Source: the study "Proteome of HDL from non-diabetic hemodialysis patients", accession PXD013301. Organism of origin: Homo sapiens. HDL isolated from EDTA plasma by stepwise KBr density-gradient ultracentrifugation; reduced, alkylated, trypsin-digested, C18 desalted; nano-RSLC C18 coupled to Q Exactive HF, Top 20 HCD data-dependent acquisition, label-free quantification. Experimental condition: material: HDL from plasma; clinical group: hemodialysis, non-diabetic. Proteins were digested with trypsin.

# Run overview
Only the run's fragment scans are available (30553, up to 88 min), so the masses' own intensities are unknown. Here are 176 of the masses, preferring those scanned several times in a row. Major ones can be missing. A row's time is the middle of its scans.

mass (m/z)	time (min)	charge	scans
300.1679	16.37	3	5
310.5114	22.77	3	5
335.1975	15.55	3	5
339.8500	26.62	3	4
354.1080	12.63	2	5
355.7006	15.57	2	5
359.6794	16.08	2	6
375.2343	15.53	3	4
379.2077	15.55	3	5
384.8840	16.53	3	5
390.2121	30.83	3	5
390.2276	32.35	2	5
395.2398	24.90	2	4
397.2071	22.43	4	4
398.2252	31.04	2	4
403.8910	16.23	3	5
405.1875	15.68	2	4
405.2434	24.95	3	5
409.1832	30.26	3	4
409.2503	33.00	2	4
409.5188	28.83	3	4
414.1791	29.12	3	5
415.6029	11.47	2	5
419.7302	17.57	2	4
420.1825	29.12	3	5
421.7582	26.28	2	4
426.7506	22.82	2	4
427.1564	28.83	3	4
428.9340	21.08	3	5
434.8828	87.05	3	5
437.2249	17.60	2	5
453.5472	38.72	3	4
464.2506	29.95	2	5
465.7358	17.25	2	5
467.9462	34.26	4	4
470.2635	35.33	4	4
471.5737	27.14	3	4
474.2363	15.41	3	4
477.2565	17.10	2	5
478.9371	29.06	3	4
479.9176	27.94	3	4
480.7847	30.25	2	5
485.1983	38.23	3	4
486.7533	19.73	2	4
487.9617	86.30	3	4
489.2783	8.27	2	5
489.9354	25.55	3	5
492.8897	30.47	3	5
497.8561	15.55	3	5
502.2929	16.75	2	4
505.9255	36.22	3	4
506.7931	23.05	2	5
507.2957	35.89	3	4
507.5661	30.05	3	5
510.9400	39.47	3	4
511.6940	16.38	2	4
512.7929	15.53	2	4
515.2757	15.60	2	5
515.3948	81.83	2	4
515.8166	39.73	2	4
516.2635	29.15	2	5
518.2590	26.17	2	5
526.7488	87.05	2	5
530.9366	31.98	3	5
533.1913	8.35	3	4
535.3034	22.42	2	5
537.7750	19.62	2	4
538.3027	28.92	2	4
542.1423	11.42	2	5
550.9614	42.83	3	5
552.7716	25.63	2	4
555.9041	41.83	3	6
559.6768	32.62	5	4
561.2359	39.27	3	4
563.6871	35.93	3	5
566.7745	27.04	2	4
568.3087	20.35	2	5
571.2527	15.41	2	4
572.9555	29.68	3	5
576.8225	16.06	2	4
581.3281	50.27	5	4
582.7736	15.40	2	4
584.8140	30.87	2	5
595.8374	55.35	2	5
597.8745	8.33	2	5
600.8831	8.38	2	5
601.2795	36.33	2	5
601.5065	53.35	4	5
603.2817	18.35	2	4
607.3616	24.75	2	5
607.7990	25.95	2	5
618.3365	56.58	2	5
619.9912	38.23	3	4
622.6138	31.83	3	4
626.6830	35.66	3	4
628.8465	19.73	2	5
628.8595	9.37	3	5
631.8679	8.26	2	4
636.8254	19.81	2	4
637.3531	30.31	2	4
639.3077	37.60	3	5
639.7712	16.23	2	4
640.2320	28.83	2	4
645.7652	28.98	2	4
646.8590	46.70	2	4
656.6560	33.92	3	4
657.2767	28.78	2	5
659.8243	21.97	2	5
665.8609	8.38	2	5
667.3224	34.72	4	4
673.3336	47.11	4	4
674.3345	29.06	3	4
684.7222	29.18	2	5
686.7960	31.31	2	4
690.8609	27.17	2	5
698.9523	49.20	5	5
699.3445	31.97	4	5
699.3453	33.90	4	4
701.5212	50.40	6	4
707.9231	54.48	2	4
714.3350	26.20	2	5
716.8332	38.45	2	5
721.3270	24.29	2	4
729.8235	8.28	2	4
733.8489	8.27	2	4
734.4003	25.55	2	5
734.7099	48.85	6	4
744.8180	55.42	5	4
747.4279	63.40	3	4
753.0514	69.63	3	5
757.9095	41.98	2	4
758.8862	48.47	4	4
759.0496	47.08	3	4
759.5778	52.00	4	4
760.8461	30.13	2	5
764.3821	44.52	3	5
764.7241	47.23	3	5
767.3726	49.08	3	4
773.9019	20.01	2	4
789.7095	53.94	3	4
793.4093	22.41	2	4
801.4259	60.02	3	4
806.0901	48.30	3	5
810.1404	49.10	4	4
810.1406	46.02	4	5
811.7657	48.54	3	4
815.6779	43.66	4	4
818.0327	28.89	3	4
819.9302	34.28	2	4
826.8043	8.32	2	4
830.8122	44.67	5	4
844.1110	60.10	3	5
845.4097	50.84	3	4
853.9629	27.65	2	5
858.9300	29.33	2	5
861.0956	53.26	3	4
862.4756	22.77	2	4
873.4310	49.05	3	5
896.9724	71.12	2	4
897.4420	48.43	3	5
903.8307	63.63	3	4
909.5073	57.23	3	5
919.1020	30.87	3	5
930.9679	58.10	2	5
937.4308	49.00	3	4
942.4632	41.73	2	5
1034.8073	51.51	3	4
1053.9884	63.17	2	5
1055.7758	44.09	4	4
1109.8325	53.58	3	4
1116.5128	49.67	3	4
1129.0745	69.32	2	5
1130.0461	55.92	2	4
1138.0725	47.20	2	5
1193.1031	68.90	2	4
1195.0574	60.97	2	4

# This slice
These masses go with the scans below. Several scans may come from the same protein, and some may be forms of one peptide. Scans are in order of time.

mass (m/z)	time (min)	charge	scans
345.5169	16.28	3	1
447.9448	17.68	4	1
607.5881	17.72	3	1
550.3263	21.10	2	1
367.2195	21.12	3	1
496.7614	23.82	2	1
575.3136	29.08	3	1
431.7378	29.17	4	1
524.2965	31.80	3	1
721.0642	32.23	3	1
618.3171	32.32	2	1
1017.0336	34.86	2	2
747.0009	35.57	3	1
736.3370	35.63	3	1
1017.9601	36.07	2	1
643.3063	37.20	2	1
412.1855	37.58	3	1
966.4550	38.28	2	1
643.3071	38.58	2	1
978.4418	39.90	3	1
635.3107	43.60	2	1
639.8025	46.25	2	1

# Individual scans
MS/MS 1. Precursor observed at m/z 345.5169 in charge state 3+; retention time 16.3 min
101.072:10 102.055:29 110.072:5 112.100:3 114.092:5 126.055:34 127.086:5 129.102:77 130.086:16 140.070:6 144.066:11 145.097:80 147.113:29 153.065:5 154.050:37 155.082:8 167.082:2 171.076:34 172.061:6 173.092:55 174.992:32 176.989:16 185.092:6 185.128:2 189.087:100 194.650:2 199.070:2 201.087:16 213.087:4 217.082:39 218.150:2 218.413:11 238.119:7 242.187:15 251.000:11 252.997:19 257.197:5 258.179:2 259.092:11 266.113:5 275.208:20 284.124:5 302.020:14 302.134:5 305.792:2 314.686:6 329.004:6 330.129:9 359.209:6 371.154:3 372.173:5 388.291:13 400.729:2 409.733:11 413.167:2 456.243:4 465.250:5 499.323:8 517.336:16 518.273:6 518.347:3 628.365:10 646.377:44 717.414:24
Peptide candidates: {"SETAEELKK": 0.99}
Protein: Apolipoprotein L1 (APOL1, O14791)
Peak annotations: immonium E at 102.055, y1-H2O at 129.102, y1-NH3 at 130.086, y1 at 147.113, a2 at 189.087, y3²⁺ at 194.650, b2-H2O at 199.070, b2 at 217.082, y2-H2O at 257.197, y2-NH3 at 258.179, y2 at 275.208, ETA-H2O internal at 284.124, ETA internal at 302.134, y5-H2O²⁺ at 314.686, AEE internal at 330.129, y6²⁺ at 359.209, b4-H2O at 371.154, y3 at 388.291, y7-H2O²⁺ at 400.729, y7²⁺ at 409.733, y8-H2O²⁺ at 465.250, y4-H2O at 499.323, y4 at 517.336, y5-H2O at 628.365, y5 at 646.377, y6 at 717.414

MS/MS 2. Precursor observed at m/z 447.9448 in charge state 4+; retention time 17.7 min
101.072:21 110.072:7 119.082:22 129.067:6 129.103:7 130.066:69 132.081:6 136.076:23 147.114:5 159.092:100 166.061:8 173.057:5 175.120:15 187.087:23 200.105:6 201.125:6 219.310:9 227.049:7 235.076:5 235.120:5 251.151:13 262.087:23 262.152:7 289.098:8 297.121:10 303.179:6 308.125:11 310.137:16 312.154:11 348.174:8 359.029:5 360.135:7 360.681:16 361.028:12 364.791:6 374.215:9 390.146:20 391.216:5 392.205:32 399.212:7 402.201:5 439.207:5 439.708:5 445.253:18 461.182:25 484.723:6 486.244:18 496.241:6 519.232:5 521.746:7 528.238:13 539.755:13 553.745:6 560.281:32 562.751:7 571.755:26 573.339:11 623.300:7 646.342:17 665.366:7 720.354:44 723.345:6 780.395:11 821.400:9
Peptide candidates: {"TC(cam)QAWSSM(ox)TPHSHSR": 0.99}
Protein: Apolipoprotein(a) (LPA, P08519)
Peak annotations: immonium Q at 101.072, immonium H at 110.072, immonium W at 159.092, y1 at 175.120, QA internal at 200.105, SM(ox) internal at 235.076, PH internal at 235.120, b2 at 262.087, y2 at 262.152, C(cam)Q internal at 289.098, y5²⁺ at 312.154, C(cam)QA internal at 360.135, y6²⁺ at 360.681, b3 at 390.146, y3 at 399.212, y7-H2O²⁺ at 402.201, b4 at 461.182, y8²⁺ at 484.723, y4 at 486.244, y9-CH4SO²⁺ at 496.241, y9-H2O²⁺ at 519.232, y9²⁺ at 528.238, y10-CH4SO²⁺ at 539.755, y10-H2O²⁺ at 562.751, y10²⁺ at 571.755, y5 at 623.300, y6 at 720.354, y7 at 821.400

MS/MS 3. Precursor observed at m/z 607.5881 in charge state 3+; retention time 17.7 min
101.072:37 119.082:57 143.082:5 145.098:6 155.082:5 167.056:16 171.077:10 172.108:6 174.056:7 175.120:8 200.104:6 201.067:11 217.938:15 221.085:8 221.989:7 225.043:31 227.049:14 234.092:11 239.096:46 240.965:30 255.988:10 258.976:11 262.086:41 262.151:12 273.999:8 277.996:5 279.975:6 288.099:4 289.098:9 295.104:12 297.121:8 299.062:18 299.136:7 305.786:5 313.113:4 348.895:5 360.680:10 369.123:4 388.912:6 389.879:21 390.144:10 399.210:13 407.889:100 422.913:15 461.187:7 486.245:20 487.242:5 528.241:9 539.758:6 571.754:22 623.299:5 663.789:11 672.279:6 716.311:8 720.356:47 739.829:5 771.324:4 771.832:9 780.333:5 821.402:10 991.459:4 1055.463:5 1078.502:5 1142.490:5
Against scan 2, the neutral mass is about 31.99 Da heavier. Shared peaks include scan 2's y3, y4, y5, y6, y6²⁺, y7, y9²⁺ and y10²⁺.
Peptide candidates: {"TC(cam)QAW(diox)SSM(ox)TPHSHSR": 0.90}
Protein: Apolipoprotein(a) (LPA, P08519)
Peak annotations: immonium Q at 101.072, y1 at 175.120, a2 at 234.092, b2 at 262.086, y2 at 262.151, y6²⁺ at 360.680, b3 at 390.144, y3 at 399.210, b4 at 461.187, y4 at 486.245, y9²⁺ at 528.241, y10-CH4SO²⁺ at 539.758, y10²⁺ at 571.754, y5 at 623.299, y11-NH3²⁺ at 672.279, y12²⁺ at 716.311, y6 at 720.356, y13-H2O²⁺ at 771.324, y13-NH3²⁺ at 771.832, y13²⁺ at 780.333, y7 at 821.402, y9 at 1055.463, y10-CH4SO at 1078.502, y10 at 1142.490

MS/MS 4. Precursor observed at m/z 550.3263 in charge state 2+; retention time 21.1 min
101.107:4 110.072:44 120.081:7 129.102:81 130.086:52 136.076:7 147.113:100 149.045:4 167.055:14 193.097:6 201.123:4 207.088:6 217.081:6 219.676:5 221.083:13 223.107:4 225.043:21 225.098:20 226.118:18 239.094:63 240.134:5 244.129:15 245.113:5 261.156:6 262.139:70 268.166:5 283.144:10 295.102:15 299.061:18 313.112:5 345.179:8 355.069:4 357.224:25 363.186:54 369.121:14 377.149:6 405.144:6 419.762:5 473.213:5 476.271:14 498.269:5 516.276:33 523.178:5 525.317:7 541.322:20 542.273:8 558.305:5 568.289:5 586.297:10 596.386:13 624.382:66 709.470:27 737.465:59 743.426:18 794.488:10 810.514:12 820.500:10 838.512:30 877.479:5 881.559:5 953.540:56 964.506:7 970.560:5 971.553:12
Peptide candidates: {"LSRPAVITDK": 0.99}
Protein: Apolipoprotein(a) (LPA, P08519)
Peak annotations: immonium K at 101.107, y1-H2O at 129.102, y1-NH3 at 130.086, y1 at 147.113, b2 at 201.123, TD internal at 217.081, y2-H2O at 244.129, y2-NH3 at 245.113, y2 at 262.139, PAV internal at 268.166, y3-H2O at 345.179, b3 at 357.224, y3 at 363.186, b8²⁺ at 419.762, y4 at 476.271, b5 at 525.317, precursor-H2O²⁺ at 541.322, a6 at 596.386, b6 at 624.382, a7 at 709.470, b7 at 737.465, y7 at 743.426, a8 at 810.514, b8-H2O at 820.500, b8 at 838.512, b9 at 953.540
Another precursor seems to contribute: HSTFIPGTNK [z=2] - b2 at 225.098, y2 at 261.156, b4 at 473.213, y5 at 516.276, b5 at 586.297, y8 at 877.479, y9 at 964.506

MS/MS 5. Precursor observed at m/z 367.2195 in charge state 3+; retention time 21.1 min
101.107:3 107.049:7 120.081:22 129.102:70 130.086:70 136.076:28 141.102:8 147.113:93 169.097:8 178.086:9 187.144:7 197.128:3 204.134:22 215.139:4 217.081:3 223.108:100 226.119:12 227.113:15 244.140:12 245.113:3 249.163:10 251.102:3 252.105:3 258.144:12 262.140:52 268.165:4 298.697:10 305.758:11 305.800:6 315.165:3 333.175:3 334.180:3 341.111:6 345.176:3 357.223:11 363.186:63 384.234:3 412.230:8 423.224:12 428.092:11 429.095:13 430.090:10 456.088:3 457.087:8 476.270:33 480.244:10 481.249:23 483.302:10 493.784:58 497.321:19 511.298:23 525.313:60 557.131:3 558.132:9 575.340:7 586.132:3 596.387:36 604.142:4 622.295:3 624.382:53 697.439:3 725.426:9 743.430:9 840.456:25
Same neutral mass as scan 4, in a different charge state and at about the same time. Recurring here: that scan's b3, b5, b6, y1, y2, y3, y4 and y7.
Peptide candidates: {"LSRPAVITDK": 0.99}
Protein: Apolipoprotein(a) (LPA, P08519)
Peak annotations: immonium K at 101.107, y1-H2O at 129.102, y1-NH3 at 130.086, PA-CO internal at 141.102, y1 at 147.113, PA internal at 169.097, IT-CO internal at 187.144, IT-H2O internal at 197.128, IT internal at 215.139, TD internal at 217.081, SR internal at 244.140, y2-NH3 at 245.113, y2 at 262.140, PAV internal at 268.165, y3-H2O at 345.176, b3 at 357.223, y3 at 363.186, SRPA internal at 412.230, y4 at 476.270, y9²⁺ at 493.784, a5 at 497.321, b5 at 525.313, y5 at 575.340, a6 at 596.387, b6 at 624.382, y7 at 743.430

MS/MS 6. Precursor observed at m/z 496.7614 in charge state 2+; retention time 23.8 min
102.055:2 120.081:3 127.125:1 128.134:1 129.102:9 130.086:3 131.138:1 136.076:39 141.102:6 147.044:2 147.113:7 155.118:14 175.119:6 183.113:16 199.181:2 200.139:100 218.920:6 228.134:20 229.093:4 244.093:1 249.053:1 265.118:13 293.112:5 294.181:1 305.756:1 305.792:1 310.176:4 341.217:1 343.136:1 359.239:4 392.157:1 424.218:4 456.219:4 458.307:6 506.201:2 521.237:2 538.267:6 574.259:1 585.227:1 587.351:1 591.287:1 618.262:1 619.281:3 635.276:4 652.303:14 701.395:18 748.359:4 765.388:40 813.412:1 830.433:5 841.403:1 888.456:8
Peptide candidates: {"NILNNNYK": 0.99}
Protein: Apolipoprotein L1 (APOL1, O14791)
Peak annotations: y1-H2O at 129.102, y1-NH3 at 130.086, immonium Y at 136.076, y1 at 147.113, a2 at 200.139, b2 at 228.134, NN internal at 229.093, y2 at 310.176, b3 at 341.217, NNN internal at 343.136, NNY internal at 392.157, y3 at 424.218, LNNN internal at 456.219, NNNY internal at 506.201, y4-NH3 at 521.237, y5-NH3 at 635.276, y5 at 652.303, y6-NH3 at 748.359, y6 at 765.388

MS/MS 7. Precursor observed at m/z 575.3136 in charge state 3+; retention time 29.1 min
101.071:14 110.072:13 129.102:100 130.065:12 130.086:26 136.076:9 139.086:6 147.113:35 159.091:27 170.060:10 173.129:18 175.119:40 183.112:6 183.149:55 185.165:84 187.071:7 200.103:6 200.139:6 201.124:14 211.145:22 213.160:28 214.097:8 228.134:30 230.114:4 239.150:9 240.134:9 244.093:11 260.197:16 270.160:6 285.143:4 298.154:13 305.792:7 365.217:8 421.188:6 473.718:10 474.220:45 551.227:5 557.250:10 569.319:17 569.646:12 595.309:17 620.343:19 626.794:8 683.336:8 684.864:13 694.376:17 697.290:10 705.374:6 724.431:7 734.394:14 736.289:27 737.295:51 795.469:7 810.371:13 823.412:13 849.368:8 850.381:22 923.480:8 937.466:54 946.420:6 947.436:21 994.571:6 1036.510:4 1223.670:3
Peptide candidates: {"KWWTQAQAHDLVIK": 0.95}
Protein: Apolipoprotein L1 (APOL1, O14791)
Peak annotations: immonium Q at 101.071, immonium H at 110.072, y1-H2O at 129.102, y1-NH3 at 130.086, y1 at 147.113, immonium W at 159.091, y2 at 260.197, b2-NH3 at 298.154, b10²⁺ at 626.794, b11²⁺ at 683.336, y12²⁺ at 705.374, y6 at 724.431, y7 at 795.469, y9 at 994.571, y11 at 1223.670

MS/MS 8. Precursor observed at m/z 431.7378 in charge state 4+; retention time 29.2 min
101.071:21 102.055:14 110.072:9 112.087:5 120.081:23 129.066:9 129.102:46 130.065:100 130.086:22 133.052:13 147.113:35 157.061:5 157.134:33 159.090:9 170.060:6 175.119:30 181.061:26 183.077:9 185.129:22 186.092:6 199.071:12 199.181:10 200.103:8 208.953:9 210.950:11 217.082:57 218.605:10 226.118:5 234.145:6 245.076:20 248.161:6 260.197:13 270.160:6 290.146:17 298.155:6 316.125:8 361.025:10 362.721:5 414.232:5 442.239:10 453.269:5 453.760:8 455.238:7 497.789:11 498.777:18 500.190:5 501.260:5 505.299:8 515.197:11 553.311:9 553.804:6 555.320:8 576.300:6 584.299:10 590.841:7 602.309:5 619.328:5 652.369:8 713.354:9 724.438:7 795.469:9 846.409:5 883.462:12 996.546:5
Same neutral mass as scan 7, in a different charge state and at about the same time. Recurring here: scan 7's y1, y2, y6 and y7.
Peptide candidates: {"KWWTQAQAHDLVIK": 0.99}
Protein: Apolipoprotein L1 (APOL1, O14791)
Peak annotations: immonium Q at 101.071, immonium H at 110.072, y1-H2O at 129.102, y1-NH3 at 130.086, y1 at 147.113, immonium W at 159.090, y2 at 260.197, b2-NH3 at 298.155, y6²⁺ at 362.721, y8-H2O²⁺ at 453.269, y8-NH3²⁺ at 453.760, y9²⁺ at 497.789, b3 at 501.260, b4-H2O at 584.299, b4 at 602.309, y6 at 724.438, y7 at 795.469

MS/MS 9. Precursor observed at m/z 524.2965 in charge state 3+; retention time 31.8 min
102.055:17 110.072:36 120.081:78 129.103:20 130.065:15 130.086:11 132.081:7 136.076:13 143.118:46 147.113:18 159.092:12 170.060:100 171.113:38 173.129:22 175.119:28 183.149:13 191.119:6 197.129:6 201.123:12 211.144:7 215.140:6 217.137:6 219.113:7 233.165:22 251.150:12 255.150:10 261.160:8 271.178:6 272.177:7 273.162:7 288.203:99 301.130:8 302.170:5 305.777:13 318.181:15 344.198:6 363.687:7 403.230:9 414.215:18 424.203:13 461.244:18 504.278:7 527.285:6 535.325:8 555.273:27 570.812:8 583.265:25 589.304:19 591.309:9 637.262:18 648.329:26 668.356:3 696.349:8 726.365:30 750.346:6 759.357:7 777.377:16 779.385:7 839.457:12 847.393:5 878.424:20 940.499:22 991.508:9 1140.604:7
Peptide candidates: {"VAFLTVTLHQGGATR": 0.99}
Protein: Phosphatidylinositol-glycan-specific phospholipase D (GPLD1, P80108)
Peak annotations: immonium H at 110.072, immonium F at 120.081, a2 at 143.118, b2 at 171.113, y1 at 175.119, TVT internal at 302.170, b3 at 318.181, y7²⁺ at 363.687, y5 at 461.244, y11²⁺ at 570.812, y6 at 589.304, y7 at 726.365, y8 at 839.457, y9 at 940.499, y11 at 1140.604

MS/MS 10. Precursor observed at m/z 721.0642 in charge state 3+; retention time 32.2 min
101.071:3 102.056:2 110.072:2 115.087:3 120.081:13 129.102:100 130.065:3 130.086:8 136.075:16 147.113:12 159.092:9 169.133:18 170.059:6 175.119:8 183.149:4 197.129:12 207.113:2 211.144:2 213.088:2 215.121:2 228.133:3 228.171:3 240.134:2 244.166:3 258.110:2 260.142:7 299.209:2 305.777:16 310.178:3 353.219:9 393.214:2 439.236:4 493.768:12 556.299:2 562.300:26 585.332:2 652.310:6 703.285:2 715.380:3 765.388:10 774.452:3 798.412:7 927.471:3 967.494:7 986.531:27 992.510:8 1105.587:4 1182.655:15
Peptide candidates: {"KVAQELEEKLNILNNNYK at M+1": 0.99}
Protein: Apolipoprotein L1 (APOL1, O14791)
Peak annotations: immonium Q at 101.071, immonium E at 102.056, y1-H2O at 129.102, y1-NH3 at 130.086, immonium Y at 136.075, y1 at 147.113, b2-NH3 at 211.144, b2 at 228.171, b3 at 299.209, y2 at 310.178, b5 at 556.299, y5 at 652.310, y6 at 765.388, b8 at 927.471, y8 at 992.510, y9 at 1105.587

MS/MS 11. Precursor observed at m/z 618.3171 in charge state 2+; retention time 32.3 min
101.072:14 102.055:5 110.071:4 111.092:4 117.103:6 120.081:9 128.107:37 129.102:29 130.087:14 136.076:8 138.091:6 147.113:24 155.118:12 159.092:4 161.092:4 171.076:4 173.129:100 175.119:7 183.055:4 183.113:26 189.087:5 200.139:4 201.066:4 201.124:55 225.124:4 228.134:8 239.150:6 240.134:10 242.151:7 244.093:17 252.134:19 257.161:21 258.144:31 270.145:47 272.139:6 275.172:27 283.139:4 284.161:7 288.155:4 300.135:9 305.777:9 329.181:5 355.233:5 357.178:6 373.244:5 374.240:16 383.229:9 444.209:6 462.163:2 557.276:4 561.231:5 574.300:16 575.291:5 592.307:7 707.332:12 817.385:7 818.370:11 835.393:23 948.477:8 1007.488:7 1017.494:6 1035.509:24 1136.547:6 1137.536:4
Peptide candidates: {"VTSIQDW(diox)VQK": 0.90}
Protein: Haptoglobin (HP, P00738)
Peak annotations: immonium Q at 101.072, y1-H2O at 129.102, y1-NH3 at 130.087, y1 at 147.113, immonium W at 159.092, TS-CO internal at 161.092, TS-H2O internal at 171.076, a2 at 173.129, b2-H2O at 183.113, TS internal at 189.087, VQ-CO internal at 200.139, b2 at 201.124, VQ internal at 228.134, IQ internal at 242.151, QD internal at 244.093, y2-H2O at 257.161, y2-NH3 at 258.144, b3-H2O at 270.145, y2 at 275.172, b3 at 288.155, SIQ internal at 329.181, IQD internal at 357.178, y3 at 374.240, b4-H2O at 383.229, SIQD internal at 444.209, QDW(diox) internal at 462.163, QDW(diox)V internal at 561.231, y4-H2O at 574.300, y4-NH3 at 575.291, y4 at 592.307, y5 at 707.332, y6-H2O at 817.385, y6-NH3 at 818.370, y6 at 835.393, y7 at 948.477, y8-H2O at 1017.494, y8 at 1035.509, y9 at 1136.547

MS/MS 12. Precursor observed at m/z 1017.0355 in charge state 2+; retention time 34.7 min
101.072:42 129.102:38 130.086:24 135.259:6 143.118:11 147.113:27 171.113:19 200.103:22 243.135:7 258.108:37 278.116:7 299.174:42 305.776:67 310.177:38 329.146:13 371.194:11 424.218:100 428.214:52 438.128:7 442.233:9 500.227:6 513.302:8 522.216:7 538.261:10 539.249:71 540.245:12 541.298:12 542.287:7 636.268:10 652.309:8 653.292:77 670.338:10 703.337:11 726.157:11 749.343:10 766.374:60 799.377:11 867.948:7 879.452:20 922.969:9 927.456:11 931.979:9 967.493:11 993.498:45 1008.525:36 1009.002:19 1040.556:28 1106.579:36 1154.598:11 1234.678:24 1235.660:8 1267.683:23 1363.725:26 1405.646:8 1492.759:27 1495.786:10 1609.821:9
Relative to scan 6, this peptide measures about 1040.55 Da heavier. Shared peaks include scan 6's y1, y2 and y3.
Peptide candidates: {"VAQELEEKLNILNN(deam)NYK": 0.80, "VAQELEEKLNILNNN(deam)YK": 0.10, "VAQELEEKLNILN(deam)NNYK": 0.05}
The site of the modification is ambiguous.
Protein: Apolipoprotein L1 (APOL1, O14791)
Peak annotations for the leading candidate: immonium Q at 101.072, y1-H2O at 129.102, y1-NH3 at 130.086, a2 at 143.118, y1 at 147.113, b2 at 171.113, AQ internal at 200.103, EL internal at 243.135, QE internal at 258.108, NY internal at 278.116, b3 at 299.174, y2 at 310.177, AQE internal at 329.146, QEL internal at 371.194, y3 at 424.218, b4 at 428.214, a5 at 513.302, y4-NH3 at 522.216, y4 at 539.249, b5 at 541.298, y5-NH3 at 636.268, y5 at 653.292, b6 at 670.338, y6-NH3 at 749.343, y6 at 766.374, b7 at 799.377, y14²⁺ at 867.948, y7 at 879.452, y15-H2O²⁺ at 922.969, y15²⁺ at 931.979, y16²⁺ at 967.493, y8 at 993.498, precursor-NH3²⁺ at 1008.525, b9 at 1040.556, y9 at 1106.579, b10 at 1154.598, y10 at 1234.678, b11 at 1267.683, y11 at 1363.725, y12 at 1492.759, b14 at 1609.821

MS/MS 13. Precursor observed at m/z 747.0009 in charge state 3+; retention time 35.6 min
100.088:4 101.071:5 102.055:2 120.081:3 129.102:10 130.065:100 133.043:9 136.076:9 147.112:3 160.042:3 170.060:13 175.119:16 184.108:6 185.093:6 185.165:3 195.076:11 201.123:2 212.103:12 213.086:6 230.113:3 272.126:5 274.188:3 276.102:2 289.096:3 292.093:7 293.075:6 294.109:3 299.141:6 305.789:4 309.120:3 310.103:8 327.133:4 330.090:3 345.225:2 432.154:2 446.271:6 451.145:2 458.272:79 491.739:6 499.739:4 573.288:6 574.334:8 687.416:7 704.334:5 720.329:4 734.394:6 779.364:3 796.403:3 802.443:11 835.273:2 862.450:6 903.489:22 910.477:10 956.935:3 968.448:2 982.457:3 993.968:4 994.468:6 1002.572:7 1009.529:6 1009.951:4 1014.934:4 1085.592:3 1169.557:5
Peptide candidates: {"NPDAEIRPW(diox)C(cam)YTMDPSVR": 0.85}
Protein: Apolipoprotein(a) (LPA, P08519)
Peak annotations: immonium E at 102.055, immonium C(cam) at 133.043, immonium Y at 136.076, y1 at 175.119, a2 at 184.108, b2-NH3 at 195.076, b2 at 212.103, y2 at 274.188, b3-H2O at 309.120, b3-NH3 at 310.103, b3 at 327.133, y4 at 458.272, y5 at 573.288, y6 at 704.334, b7-NH3 at 779.364, b7 at 796.403, y15²⁺ at 956.935, y8 at 968.448

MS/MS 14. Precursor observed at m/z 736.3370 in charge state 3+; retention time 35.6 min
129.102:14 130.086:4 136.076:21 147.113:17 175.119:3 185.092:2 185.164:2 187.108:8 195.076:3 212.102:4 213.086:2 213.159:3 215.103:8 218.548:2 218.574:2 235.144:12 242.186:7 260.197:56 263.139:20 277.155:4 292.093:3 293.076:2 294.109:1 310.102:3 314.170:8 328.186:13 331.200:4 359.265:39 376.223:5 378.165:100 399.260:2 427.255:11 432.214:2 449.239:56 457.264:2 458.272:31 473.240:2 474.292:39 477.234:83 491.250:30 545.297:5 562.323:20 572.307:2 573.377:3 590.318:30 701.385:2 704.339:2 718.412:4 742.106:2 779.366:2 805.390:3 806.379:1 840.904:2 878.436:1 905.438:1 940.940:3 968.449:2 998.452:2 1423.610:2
Compared with scan 13, this peptide measures about 31.99 Da lighter. Recurring here: scan 13's b2, y1, y4, y6 and y8. Shifted by that mass, divided by the ion's charge: scan 13's y15²⁺ to 940.940.
Peptide candidates: {"NPDAEIRPWC(cam)YTMDPSVR": 0.90}
Protein: Apolipoprotein(a) (LPA, P08519)
Peak annotations: immonium Y at 136.076, y1 at 175.119, b2-NH3 at 195.076, b2 at 212.102, b3-NH3 at 310.102, y4 at 458.272, y6 at 704.339, b7-NH3 at 779.366, y7 at 805.390, y13²⁺ at 840.904, y15²⁺ at 940.940, y8 at 968.449, y16²⁺ at 998.452

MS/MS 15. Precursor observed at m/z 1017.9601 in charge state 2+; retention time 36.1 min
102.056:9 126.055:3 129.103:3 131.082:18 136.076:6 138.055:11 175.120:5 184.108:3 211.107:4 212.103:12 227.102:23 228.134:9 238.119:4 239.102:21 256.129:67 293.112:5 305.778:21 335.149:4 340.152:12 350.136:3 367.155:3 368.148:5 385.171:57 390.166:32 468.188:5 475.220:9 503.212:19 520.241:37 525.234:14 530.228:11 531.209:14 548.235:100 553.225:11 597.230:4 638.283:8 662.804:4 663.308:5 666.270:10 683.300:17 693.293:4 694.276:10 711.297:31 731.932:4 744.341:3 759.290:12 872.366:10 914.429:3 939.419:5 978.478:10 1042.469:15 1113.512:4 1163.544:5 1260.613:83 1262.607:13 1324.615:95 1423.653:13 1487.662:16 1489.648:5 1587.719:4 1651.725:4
Peptide candidates: {"(cam)-TPEYYPNAGLIM(ox)NYC(cam)R": 0.65}
Protein: Apolipoprotein(a) (LPA, P08519), if the peptide is right
Peak annotations: immonium E at 102.056, a1 at 131.082, immonium Y at 136.076, y1 at 175.120, PN-CO internal at 184.108, PN internal at 212.103, PE internal at 227.102, a2 at 228.134, b2-H2O at 238.119, b2 at 256.129, EY internal at 293.112, y2 at 335.149, b3-H2O at 367.155, b3 at 385.171, PEY internal at 390.166, a4 at 520.241, b4-H2O at 530.228, b4 at 548.235, PEYY internal at 553.225, y11²⁺ at 662.804, y11²⁺+i at 663.308, a5 at 683.300, b5-H2O at 693.293, b5 at 711.297, y12²⁺ at 744.341, y5 at 759.290, y6 at 872.366, y8-CH4SO at 978.478, y8 at 1042.469, y9 at 1113.512, b10 at 1163.544, y11-CH4SO at 1260.613, y11 at 1324.615, b12 at 1423.653, y12 at 1487.662

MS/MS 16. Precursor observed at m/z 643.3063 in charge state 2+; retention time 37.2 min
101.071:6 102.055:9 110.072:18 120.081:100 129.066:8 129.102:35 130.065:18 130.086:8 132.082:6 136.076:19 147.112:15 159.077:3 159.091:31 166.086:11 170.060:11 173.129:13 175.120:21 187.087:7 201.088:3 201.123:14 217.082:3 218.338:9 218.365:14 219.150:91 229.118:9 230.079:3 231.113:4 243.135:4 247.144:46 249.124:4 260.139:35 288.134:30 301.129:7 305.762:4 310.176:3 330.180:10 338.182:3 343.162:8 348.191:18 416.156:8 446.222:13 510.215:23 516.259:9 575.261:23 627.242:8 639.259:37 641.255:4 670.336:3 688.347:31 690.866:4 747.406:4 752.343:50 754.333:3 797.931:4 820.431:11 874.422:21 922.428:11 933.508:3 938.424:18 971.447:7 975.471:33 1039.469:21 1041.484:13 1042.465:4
Peptide candidates: {"FVTWIEGM(ox)MR": 0.50, "FVTWIEGMM(ox)R": 0.45}
The site of the modification is ambiguous.
Protein: Apolipoprotein(a) (LPA, P08519)
Peak annotations for the leading candidate: immonium E at 102.055, immonium F at 120.081, immonium W at 159.091, VT-CO internal at 173.129, y1 at 175.120, VT internal at 201.123, a2 at 219.150, IE internal at 243.135, b2 at 247.144, TW-CO internal at 260.139, TW internal at 288.134, b3-H2O at 330.180, b3 at 348.191, y4 at 510.215, b4-H2O at 516.259, y5-CH4SO at 575.261, y5 at 639.259, y6-CH4SO at 688.347, y6 at 752.343, y7-CH4SO at 874.422, y7 at 938.424, y8-CH4SO at 975.471, y8 at 1039.469

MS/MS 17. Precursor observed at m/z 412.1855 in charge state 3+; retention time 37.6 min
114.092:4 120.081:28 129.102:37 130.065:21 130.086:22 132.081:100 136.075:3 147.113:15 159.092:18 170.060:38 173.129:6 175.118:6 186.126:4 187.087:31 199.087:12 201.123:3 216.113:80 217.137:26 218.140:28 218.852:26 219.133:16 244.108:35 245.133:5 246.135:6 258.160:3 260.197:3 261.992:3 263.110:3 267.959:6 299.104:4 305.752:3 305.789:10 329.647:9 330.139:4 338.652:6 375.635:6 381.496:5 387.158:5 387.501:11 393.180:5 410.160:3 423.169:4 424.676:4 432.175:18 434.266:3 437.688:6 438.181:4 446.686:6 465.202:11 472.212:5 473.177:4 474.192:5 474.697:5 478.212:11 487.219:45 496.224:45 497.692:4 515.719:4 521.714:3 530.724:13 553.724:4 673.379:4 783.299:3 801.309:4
Peptide candidates: unidentified

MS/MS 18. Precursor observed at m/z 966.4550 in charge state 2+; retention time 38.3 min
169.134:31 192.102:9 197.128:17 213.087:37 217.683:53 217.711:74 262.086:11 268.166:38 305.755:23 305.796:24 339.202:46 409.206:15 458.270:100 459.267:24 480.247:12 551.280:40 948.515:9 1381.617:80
Peptide candidates: {"PDPVAAPWC(cam)YTTDPSVR": 0.90}
Protein: Apolipoprotein(a) (LPA, P08519)
Peak annotations: PV-CO internal at 169.134, PV internal at 197.128, b2 at 213.087, PVA internal at 268.166, PVAA internal at 339.202, b4 at 409.206, y4 at 458.270, b5 at 480.247, b6 at 551.280, y11 at 1381.617

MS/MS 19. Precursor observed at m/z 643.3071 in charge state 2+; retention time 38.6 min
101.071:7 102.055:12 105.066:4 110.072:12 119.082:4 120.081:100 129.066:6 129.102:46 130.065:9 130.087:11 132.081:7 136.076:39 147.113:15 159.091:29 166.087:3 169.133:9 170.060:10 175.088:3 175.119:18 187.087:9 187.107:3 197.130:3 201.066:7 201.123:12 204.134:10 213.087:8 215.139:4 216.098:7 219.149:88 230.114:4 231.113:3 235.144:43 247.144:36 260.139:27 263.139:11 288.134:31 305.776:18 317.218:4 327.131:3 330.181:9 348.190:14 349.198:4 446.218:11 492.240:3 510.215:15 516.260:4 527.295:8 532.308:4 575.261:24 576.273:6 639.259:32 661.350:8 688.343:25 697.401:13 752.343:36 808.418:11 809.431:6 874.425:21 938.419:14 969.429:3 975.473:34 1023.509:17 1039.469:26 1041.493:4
Peptide candidates: {"FVTWIEGM(ox)MR": 0.50, "FVTWIEGMM(ox)R": 0.45}
The site of the modification is ambiguous.
Protein: Apolipoprotein(a) (LPA, P08519)
Peak annotations for the leading candidate: immonium E at 102.055, immonium F at 120.081, immonium W at 159.091, y1 at 175.119, VT internal at 201.123, a2 at 219.149, b2 at 247.144, TW-CO internal at 260.139, TW internal at 288.134, b3-H2O at 330.181, b3 at 348.190, y4-CH4SO at 446.218, y4 at 510.215, b4-H2O at 516.260, y5-CH4SO at 575.261, y5 at 639.259, y6-CH4SO at 688.343, y6 at 752.343, y7-CH4SO at 874.425, y7 at 938.419, y8-CH4SO at 975.473, y8 at 1039.469

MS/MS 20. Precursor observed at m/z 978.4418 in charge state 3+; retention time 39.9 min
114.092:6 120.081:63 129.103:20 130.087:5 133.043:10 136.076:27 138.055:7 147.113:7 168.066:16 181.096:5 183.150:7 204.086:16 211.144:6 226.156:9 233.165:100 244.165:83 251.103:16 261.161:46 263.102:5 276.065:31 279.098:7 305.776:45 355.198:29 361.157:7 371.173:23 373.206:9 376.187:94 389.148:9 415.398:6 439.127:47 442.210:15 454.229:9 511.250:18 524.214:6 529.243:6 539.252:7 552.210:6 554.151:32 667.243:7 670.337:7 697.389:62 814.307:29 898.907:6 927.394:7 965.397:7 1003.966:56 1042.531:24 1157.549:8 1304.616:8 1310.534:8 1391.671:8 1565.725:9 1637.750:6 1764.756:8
Peptide candidates: {"LFDYC(cam)DIPLC(cam)ASSSFDC(cam)GKPQVEPK": 0.99}
Protein: Apolipoprotein(a) (LPA, P08519)
Peak annotations: immonium F at 120.081, y1-H2O at 129.103, y1-NH3 at 130.087, immonium C(cam) at 133.043, immonium Y at 136.076, y1 at 147.113, IP-CO internal at 183.150, IP internal at 211.144, y2-H2O at 226.156, a2 at 233.165, y2 at 244.165, DY-CO internal at 251.103, b2 at 261.161, FD internal at 263.102, C(cam)D internal at 276.065, DY internal at 279.098, y3-H2O at 355.198, PLC(cam) internal at 371.173, y3 at 373.206, b3 at 376.187, C(cam)DI internal at 389.148, DYC(cam) internal at 439.127, PLC(cam)A internal at 442.210, PQVE internal at 454.229, PLC(cam)AS internal at 529.243, b4 at 539.252, YC(cam)DI internal at 552.210, DYC(cam)D internal at 554.151, y6 at 697.389, b6 at 814.307, y16²⁺ at 898.907, b7 at 927.394, y18²⁺ at 1003.966, y9 at 1042.531, y10 at 1157.549, y11 at 1304.616, y12 at 1391.671, y14 at 1565.725

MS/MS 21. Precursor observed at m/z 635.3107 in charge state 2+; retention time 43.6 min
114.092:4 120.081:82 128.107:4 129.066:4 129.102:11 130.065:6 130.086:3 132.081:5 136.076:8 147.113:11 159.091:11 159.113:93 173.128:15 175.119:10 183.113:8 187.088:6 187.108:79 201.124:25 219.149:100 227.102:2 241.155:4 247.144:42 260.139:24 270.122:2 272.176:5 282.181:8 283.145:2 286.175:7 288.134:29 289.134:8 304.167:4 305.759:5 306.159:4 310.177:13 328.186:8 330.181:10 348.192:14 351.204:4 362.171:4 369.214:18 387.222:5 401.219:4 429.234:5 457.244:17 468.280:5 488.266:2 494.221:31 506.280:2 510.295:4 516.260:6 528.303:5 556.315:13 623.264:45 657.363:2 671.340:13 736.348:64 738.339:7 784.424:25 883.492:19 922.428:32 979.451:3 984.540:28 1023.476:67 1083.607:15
Peptide candidates: {"FVTWIEGMMR": 0.99}
Protein: Apolipoprotein(a) (LPA, P08519)
Peak annotations: immonium F at 120.081, immonium W at 159.091, VT-CO internal at 173.128, y1 at 175.119, VT-H2O internal at 183.113, VT internal at 201.124, a2 at 219.149, b2 at 247.144, TW-CO internal at 260.139, TW-H2O internal at 270.122, TW internal at 288.134, y2-NH3 at 289.134, y2 at 306.159, b3-H2O at 330.181, b3 at 348.192, TWI internal at 401.219, y4 at 494.221, b4-H2O at 516.260, y5 at 623.264, y6 at 736.348, y7 at 922.428, y8 at 1023.476
Another precursor seems to contribute: SVVTVIDVFYK [z=2] - y1 at 147.113, b2 at 187.108, b3 at 286.175, y2 at 310.177, b4 at 387.222, y3 at 457.244, y4 at 556.315, y5 at 671.340, y6 at 784.424, y7 at 883.492, y8 at 984.540, y9 at 1083.607

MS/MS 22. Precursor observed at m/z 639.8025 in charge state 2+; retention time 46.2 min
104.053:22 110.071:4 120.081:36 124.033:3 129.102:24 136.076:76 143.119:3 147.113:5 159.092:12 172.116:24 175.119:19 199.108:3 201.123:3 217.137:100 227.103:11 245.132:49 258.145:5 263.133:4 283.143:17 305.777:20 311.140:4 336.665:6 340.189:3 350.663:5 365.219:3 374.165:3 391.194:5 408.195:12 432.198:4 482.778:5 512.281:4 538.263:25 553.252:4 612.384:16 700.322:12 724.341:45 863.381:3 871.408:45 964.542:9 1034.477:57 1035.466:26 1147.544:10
Peptide candidates: {"MLYFWFSER": 0.99}
Protein: Cholesteryl ester transfer protein (CETP, P11597)
Peak annotations: immonium M at 104.053, immonium F at 120.081, immonium Y at 136.076, immonium W at 159.092, y1 at 175.119, a2 at 217.137, b2 at 245.132, YF-CO internal at 283.143, YF internal at 311.140, y3-NH3 at 374.165, y3 at 391.194, b3 at 408.195, y4 at 538.263, y5 at 724.341, y6 at 871.408, y7 at 1034.477

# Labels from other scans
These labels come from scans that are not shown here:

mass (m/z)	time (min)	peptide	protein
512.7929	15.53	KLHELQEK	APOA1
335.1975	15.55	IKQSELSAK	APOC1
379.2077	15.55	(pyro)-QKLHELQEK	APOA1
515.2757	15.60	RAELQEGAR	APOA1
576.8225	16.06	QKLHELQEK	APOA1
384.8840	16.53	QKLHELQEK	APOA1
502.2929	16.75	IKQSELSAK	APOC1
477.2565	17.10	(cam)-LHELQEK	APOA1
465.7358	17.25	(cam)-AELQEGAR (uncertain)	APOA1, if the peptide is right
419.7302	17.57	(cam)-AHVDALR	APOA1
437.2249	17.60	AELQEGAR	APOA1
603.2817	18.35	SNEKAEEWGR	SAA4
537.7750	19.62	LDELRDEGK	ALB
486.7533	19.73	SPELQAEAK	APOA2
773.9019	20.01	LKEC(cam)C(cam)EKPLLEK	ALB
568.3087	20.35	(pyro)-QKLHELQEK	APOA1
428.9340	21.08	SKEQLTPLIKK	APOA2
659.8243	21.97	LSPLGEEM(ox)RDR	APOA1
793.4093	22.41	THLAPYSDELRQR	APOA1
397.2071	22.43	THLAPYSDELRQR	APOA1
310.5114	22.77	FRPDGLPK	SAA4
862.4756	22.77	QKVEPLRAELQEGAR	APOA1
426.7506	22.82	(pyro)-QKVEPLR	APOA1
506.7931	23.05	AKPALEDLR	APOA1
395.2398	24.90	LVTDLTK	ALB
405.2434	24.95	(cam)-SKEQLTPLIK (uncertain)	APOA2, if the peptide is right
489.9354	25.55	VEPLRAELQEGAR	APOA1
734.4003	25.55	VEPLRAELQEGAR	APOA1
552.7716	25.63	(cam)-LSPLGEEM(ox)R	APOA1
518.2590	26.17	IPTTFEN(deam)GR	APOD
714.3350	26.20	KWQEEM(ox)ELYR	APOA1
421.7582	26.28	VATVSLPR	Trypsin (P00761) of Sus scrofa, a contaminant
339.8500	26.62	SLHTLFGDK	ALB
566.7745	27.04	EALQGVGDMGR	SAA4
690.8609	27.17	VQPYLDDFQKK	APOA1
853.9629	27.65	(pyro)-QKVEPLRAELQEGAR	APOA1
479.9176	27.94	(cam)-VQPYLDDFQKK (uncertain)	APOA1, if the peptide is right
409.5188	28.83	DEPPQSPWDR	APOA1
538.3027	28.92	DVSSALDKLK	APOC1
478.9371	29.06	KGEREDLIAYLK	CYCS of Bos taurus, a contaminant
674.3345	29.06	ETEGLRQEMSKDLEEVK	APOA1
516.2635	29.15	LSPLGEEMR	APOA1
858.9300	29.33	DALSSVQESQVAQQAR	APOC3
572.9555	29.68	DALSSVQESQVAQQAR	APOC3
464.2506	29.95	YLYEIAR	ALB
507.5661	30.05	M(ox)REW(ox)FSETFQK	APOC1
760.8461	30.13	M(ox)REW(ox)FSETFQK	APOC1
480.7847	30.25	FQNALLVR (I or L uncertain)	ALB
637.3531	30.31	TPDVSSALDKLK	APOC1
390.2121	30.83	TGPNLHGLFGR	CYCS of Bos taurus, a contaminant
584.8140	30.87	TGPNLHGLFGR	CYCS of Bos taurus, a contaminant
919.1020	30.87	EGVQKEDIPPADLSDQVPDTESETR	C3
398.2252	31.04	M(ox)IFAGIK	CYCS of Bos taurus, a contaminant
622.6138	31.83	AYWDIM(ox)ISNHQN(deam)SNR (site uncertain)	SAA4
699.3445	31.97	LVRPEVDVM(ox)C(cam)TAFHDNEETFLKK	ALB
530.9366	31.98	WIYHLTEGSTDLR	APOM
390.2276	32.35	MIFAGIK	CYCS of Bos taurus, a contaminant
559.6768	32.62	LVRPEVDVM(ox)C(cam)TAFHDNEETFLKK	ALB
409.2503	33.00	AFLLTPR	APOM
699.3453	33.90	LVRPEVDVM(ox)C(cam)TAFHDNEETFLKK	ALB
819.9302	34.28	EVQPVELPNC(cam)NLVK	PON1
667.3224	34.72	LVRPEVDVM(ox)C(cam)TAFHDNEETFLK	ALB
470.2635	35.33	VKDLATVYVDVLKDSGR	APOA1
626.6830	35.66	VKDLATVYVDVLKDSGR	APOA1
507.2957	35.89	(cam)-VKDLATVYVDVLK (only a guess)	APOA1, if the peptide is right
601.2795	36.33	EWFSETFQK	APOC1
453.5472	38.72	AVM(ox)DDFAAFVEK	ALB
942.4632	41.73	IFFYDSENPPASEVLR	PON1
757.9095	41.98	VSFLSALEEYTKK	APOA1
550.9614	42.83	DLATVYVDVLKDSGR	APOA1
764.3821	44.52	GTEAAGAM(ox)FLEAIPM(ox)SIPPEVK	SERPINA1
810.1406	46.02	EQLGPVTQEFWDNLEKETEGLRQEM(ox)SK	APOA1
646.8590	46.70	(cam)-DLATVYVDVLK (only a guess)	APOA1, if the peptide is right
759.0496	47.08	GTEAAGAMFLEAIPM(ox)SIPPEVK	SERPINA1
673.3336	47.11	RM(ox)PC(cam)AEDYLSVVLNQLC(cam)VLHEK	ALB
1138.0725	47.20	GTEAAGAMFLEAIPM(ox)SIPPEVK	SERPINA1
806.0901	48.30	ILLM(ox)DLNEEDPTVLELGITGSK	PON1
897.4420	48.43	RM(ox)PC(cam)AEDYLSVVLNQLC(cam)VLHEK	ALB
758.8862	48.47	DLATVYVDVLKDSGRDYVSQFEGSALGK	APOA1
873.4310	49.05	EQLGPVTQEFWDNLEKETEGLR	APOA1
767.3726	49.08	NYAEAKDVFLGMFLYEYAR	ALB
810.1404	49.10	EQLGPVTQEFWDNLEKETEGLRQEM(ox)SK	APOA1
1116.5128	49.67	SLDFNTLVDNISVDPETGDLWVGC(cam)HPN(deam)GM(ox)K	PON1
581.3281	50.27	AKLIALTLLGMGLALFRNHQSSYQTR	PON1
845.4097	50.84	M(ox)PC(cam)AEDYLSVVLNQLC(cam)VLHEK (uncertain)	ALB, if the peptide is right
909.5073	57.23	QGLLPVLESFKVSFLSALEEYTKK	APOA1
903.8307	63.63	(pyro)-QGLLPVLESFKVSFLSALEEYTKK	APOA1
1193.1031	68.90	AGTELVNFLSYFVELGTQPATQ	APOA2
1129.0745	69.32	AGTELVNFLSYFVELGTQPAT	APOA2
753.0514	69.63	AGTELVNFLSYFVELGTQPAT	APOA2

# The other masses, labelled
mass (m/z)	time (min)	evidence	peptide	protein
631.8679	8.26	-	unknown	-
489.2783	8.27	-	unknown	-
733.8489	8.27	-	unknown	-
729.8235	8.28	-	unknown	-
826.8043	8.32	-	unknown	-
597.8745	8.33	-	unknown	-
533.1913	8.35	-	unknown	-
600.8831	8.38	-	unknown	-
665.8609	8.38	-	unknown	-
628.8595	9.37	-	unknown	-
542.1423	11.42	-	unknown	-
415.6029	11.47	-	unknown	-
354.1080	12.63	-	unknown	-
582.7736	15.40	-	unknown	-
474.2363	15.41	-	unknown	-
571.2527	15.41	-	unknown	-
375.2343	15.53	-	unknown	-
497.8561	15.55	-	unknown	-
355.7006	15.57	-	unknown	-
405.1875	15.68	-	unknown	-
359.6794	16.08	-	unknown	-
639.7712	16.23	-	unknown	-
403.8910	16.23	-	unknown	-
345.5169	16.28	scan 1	SETAEELKK	APOL1
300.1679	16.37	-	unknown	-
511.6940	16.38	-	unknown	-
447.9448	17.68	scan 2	TC(cam)QAWSSM(ox)TPHSHSR	LPA
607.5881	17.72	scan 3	TC(cam)QAW(diox)SSM(ox)TPHSHSR	LPA
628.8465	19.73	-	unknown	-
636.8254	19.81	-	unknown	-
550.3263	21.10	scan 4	LSRPAVITDK	LPA
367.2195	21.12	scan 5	LSRPAVITDK	LPA
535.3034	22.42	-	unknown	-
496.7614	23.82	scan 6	NILNNNYK	APOL1
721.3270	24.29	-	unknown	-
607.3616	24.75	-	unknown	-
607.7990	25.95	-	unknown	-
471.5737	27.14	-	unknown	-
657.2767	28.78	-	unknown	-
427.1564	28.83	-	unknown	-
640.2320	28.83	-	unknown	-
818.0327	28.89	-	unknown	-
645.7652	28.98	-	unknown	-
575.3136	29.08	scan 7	KWWTQAQAHDLVIK	APOL1
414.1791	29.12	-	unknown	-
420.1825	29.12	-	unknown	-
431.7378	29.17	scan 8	KWWTQAQAHDLVIK	APOL1
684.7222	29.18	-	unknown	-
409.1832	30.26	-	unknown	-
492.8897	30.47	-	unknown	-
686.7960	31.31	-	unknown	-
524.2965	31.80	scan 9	VAFLTVTLHQGGATR	GPLD1
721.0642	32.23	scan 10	KVAQELEEKLNILNNNYK at M+1	APOL1
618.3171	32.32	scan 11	VTSIQDW(diox)VQK	HP
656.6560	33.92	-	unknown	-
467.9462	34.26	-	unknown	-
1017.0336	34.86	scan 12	VAQELEEKLNILNN(deam)NYK (site uncertain)	APOL1
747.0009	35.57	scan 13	NPDAEIRPW(diox)C(cam)YTMDPSVR	LPA
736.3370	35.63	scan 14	NPDAEIRPWC(cam)YTMDPSVR	LPA
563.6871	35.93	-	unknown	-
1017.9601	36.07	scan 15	(cam)-TPEYYPNAGLIM(ox)NYC(cam)R (uncertain)	LPA, if the peptide is right
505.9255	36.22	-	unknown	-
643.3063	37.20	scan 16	FVTWIEGM(ox)MR (site uncertain)	LPA
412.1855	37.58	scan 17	unknown	-
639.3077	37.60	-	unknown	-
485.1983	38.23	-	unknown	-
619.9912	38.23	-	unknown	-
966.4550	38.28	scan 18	PDPVAAPWC(cam)YTTDPSVR	LPA
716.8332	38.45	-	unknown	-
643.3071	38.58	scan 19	FVTWIEGM(ox)MR (site uncertain)	LPA
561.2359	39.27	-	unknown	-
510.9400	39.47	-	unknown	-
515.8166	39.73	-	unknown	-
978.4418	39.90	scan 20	LFDYC(cam)DIPLC(cam)ASSSFDC(cam)GKPQVEPK	LPA
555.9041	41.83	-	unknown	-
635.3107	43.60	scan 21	FVTWIEGMMR	LPA
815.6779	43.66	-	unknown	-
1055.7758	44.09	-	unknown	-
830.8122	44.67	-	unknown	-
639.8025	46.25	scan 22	MLYFWFSER	CETP
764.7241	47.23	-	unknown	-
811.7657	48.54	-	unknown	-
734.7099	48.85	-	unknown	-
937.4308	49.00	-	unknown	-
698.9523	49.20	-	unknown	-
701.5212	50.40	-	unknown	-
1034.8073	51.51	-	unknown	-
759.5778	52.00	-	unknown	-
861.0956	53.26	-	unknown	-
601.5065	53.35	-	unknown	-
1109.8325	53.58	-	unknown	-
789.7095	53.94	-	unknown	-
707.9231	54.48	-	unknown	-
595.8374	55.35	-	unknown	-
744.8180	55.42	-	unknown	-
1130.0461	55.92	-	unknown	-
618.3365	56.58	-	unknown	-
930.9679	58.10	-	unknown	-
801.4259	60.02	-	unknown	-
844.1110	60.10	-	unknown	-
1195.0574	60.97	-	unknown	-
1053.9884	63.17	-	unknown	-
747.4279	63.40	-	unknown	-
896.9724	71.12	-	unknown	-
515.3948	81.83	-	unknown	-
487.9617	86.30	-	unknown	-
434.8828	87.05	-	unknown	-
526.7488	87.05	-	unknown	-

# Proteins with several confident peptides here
- Scans 1, 6, 7, 8, 10 and 12: 5 peptides of Apolipoprotein L1 (APOL1, O14791). These scans cover residues 233-246 and 365-390 of its 398 residues.
- Scans 2, 3, 4, 5, 13, 14, 16, 18, 19, 20 and 21: 6 peptides of Apolipoprotein(a) (LPA, P08519). These scans cover residues 162-176, 992-1008, 1105-1122, 1790-1814, 1910-1919 and 2029-2038 of its 2040 residues. Scan 15 may belong here too.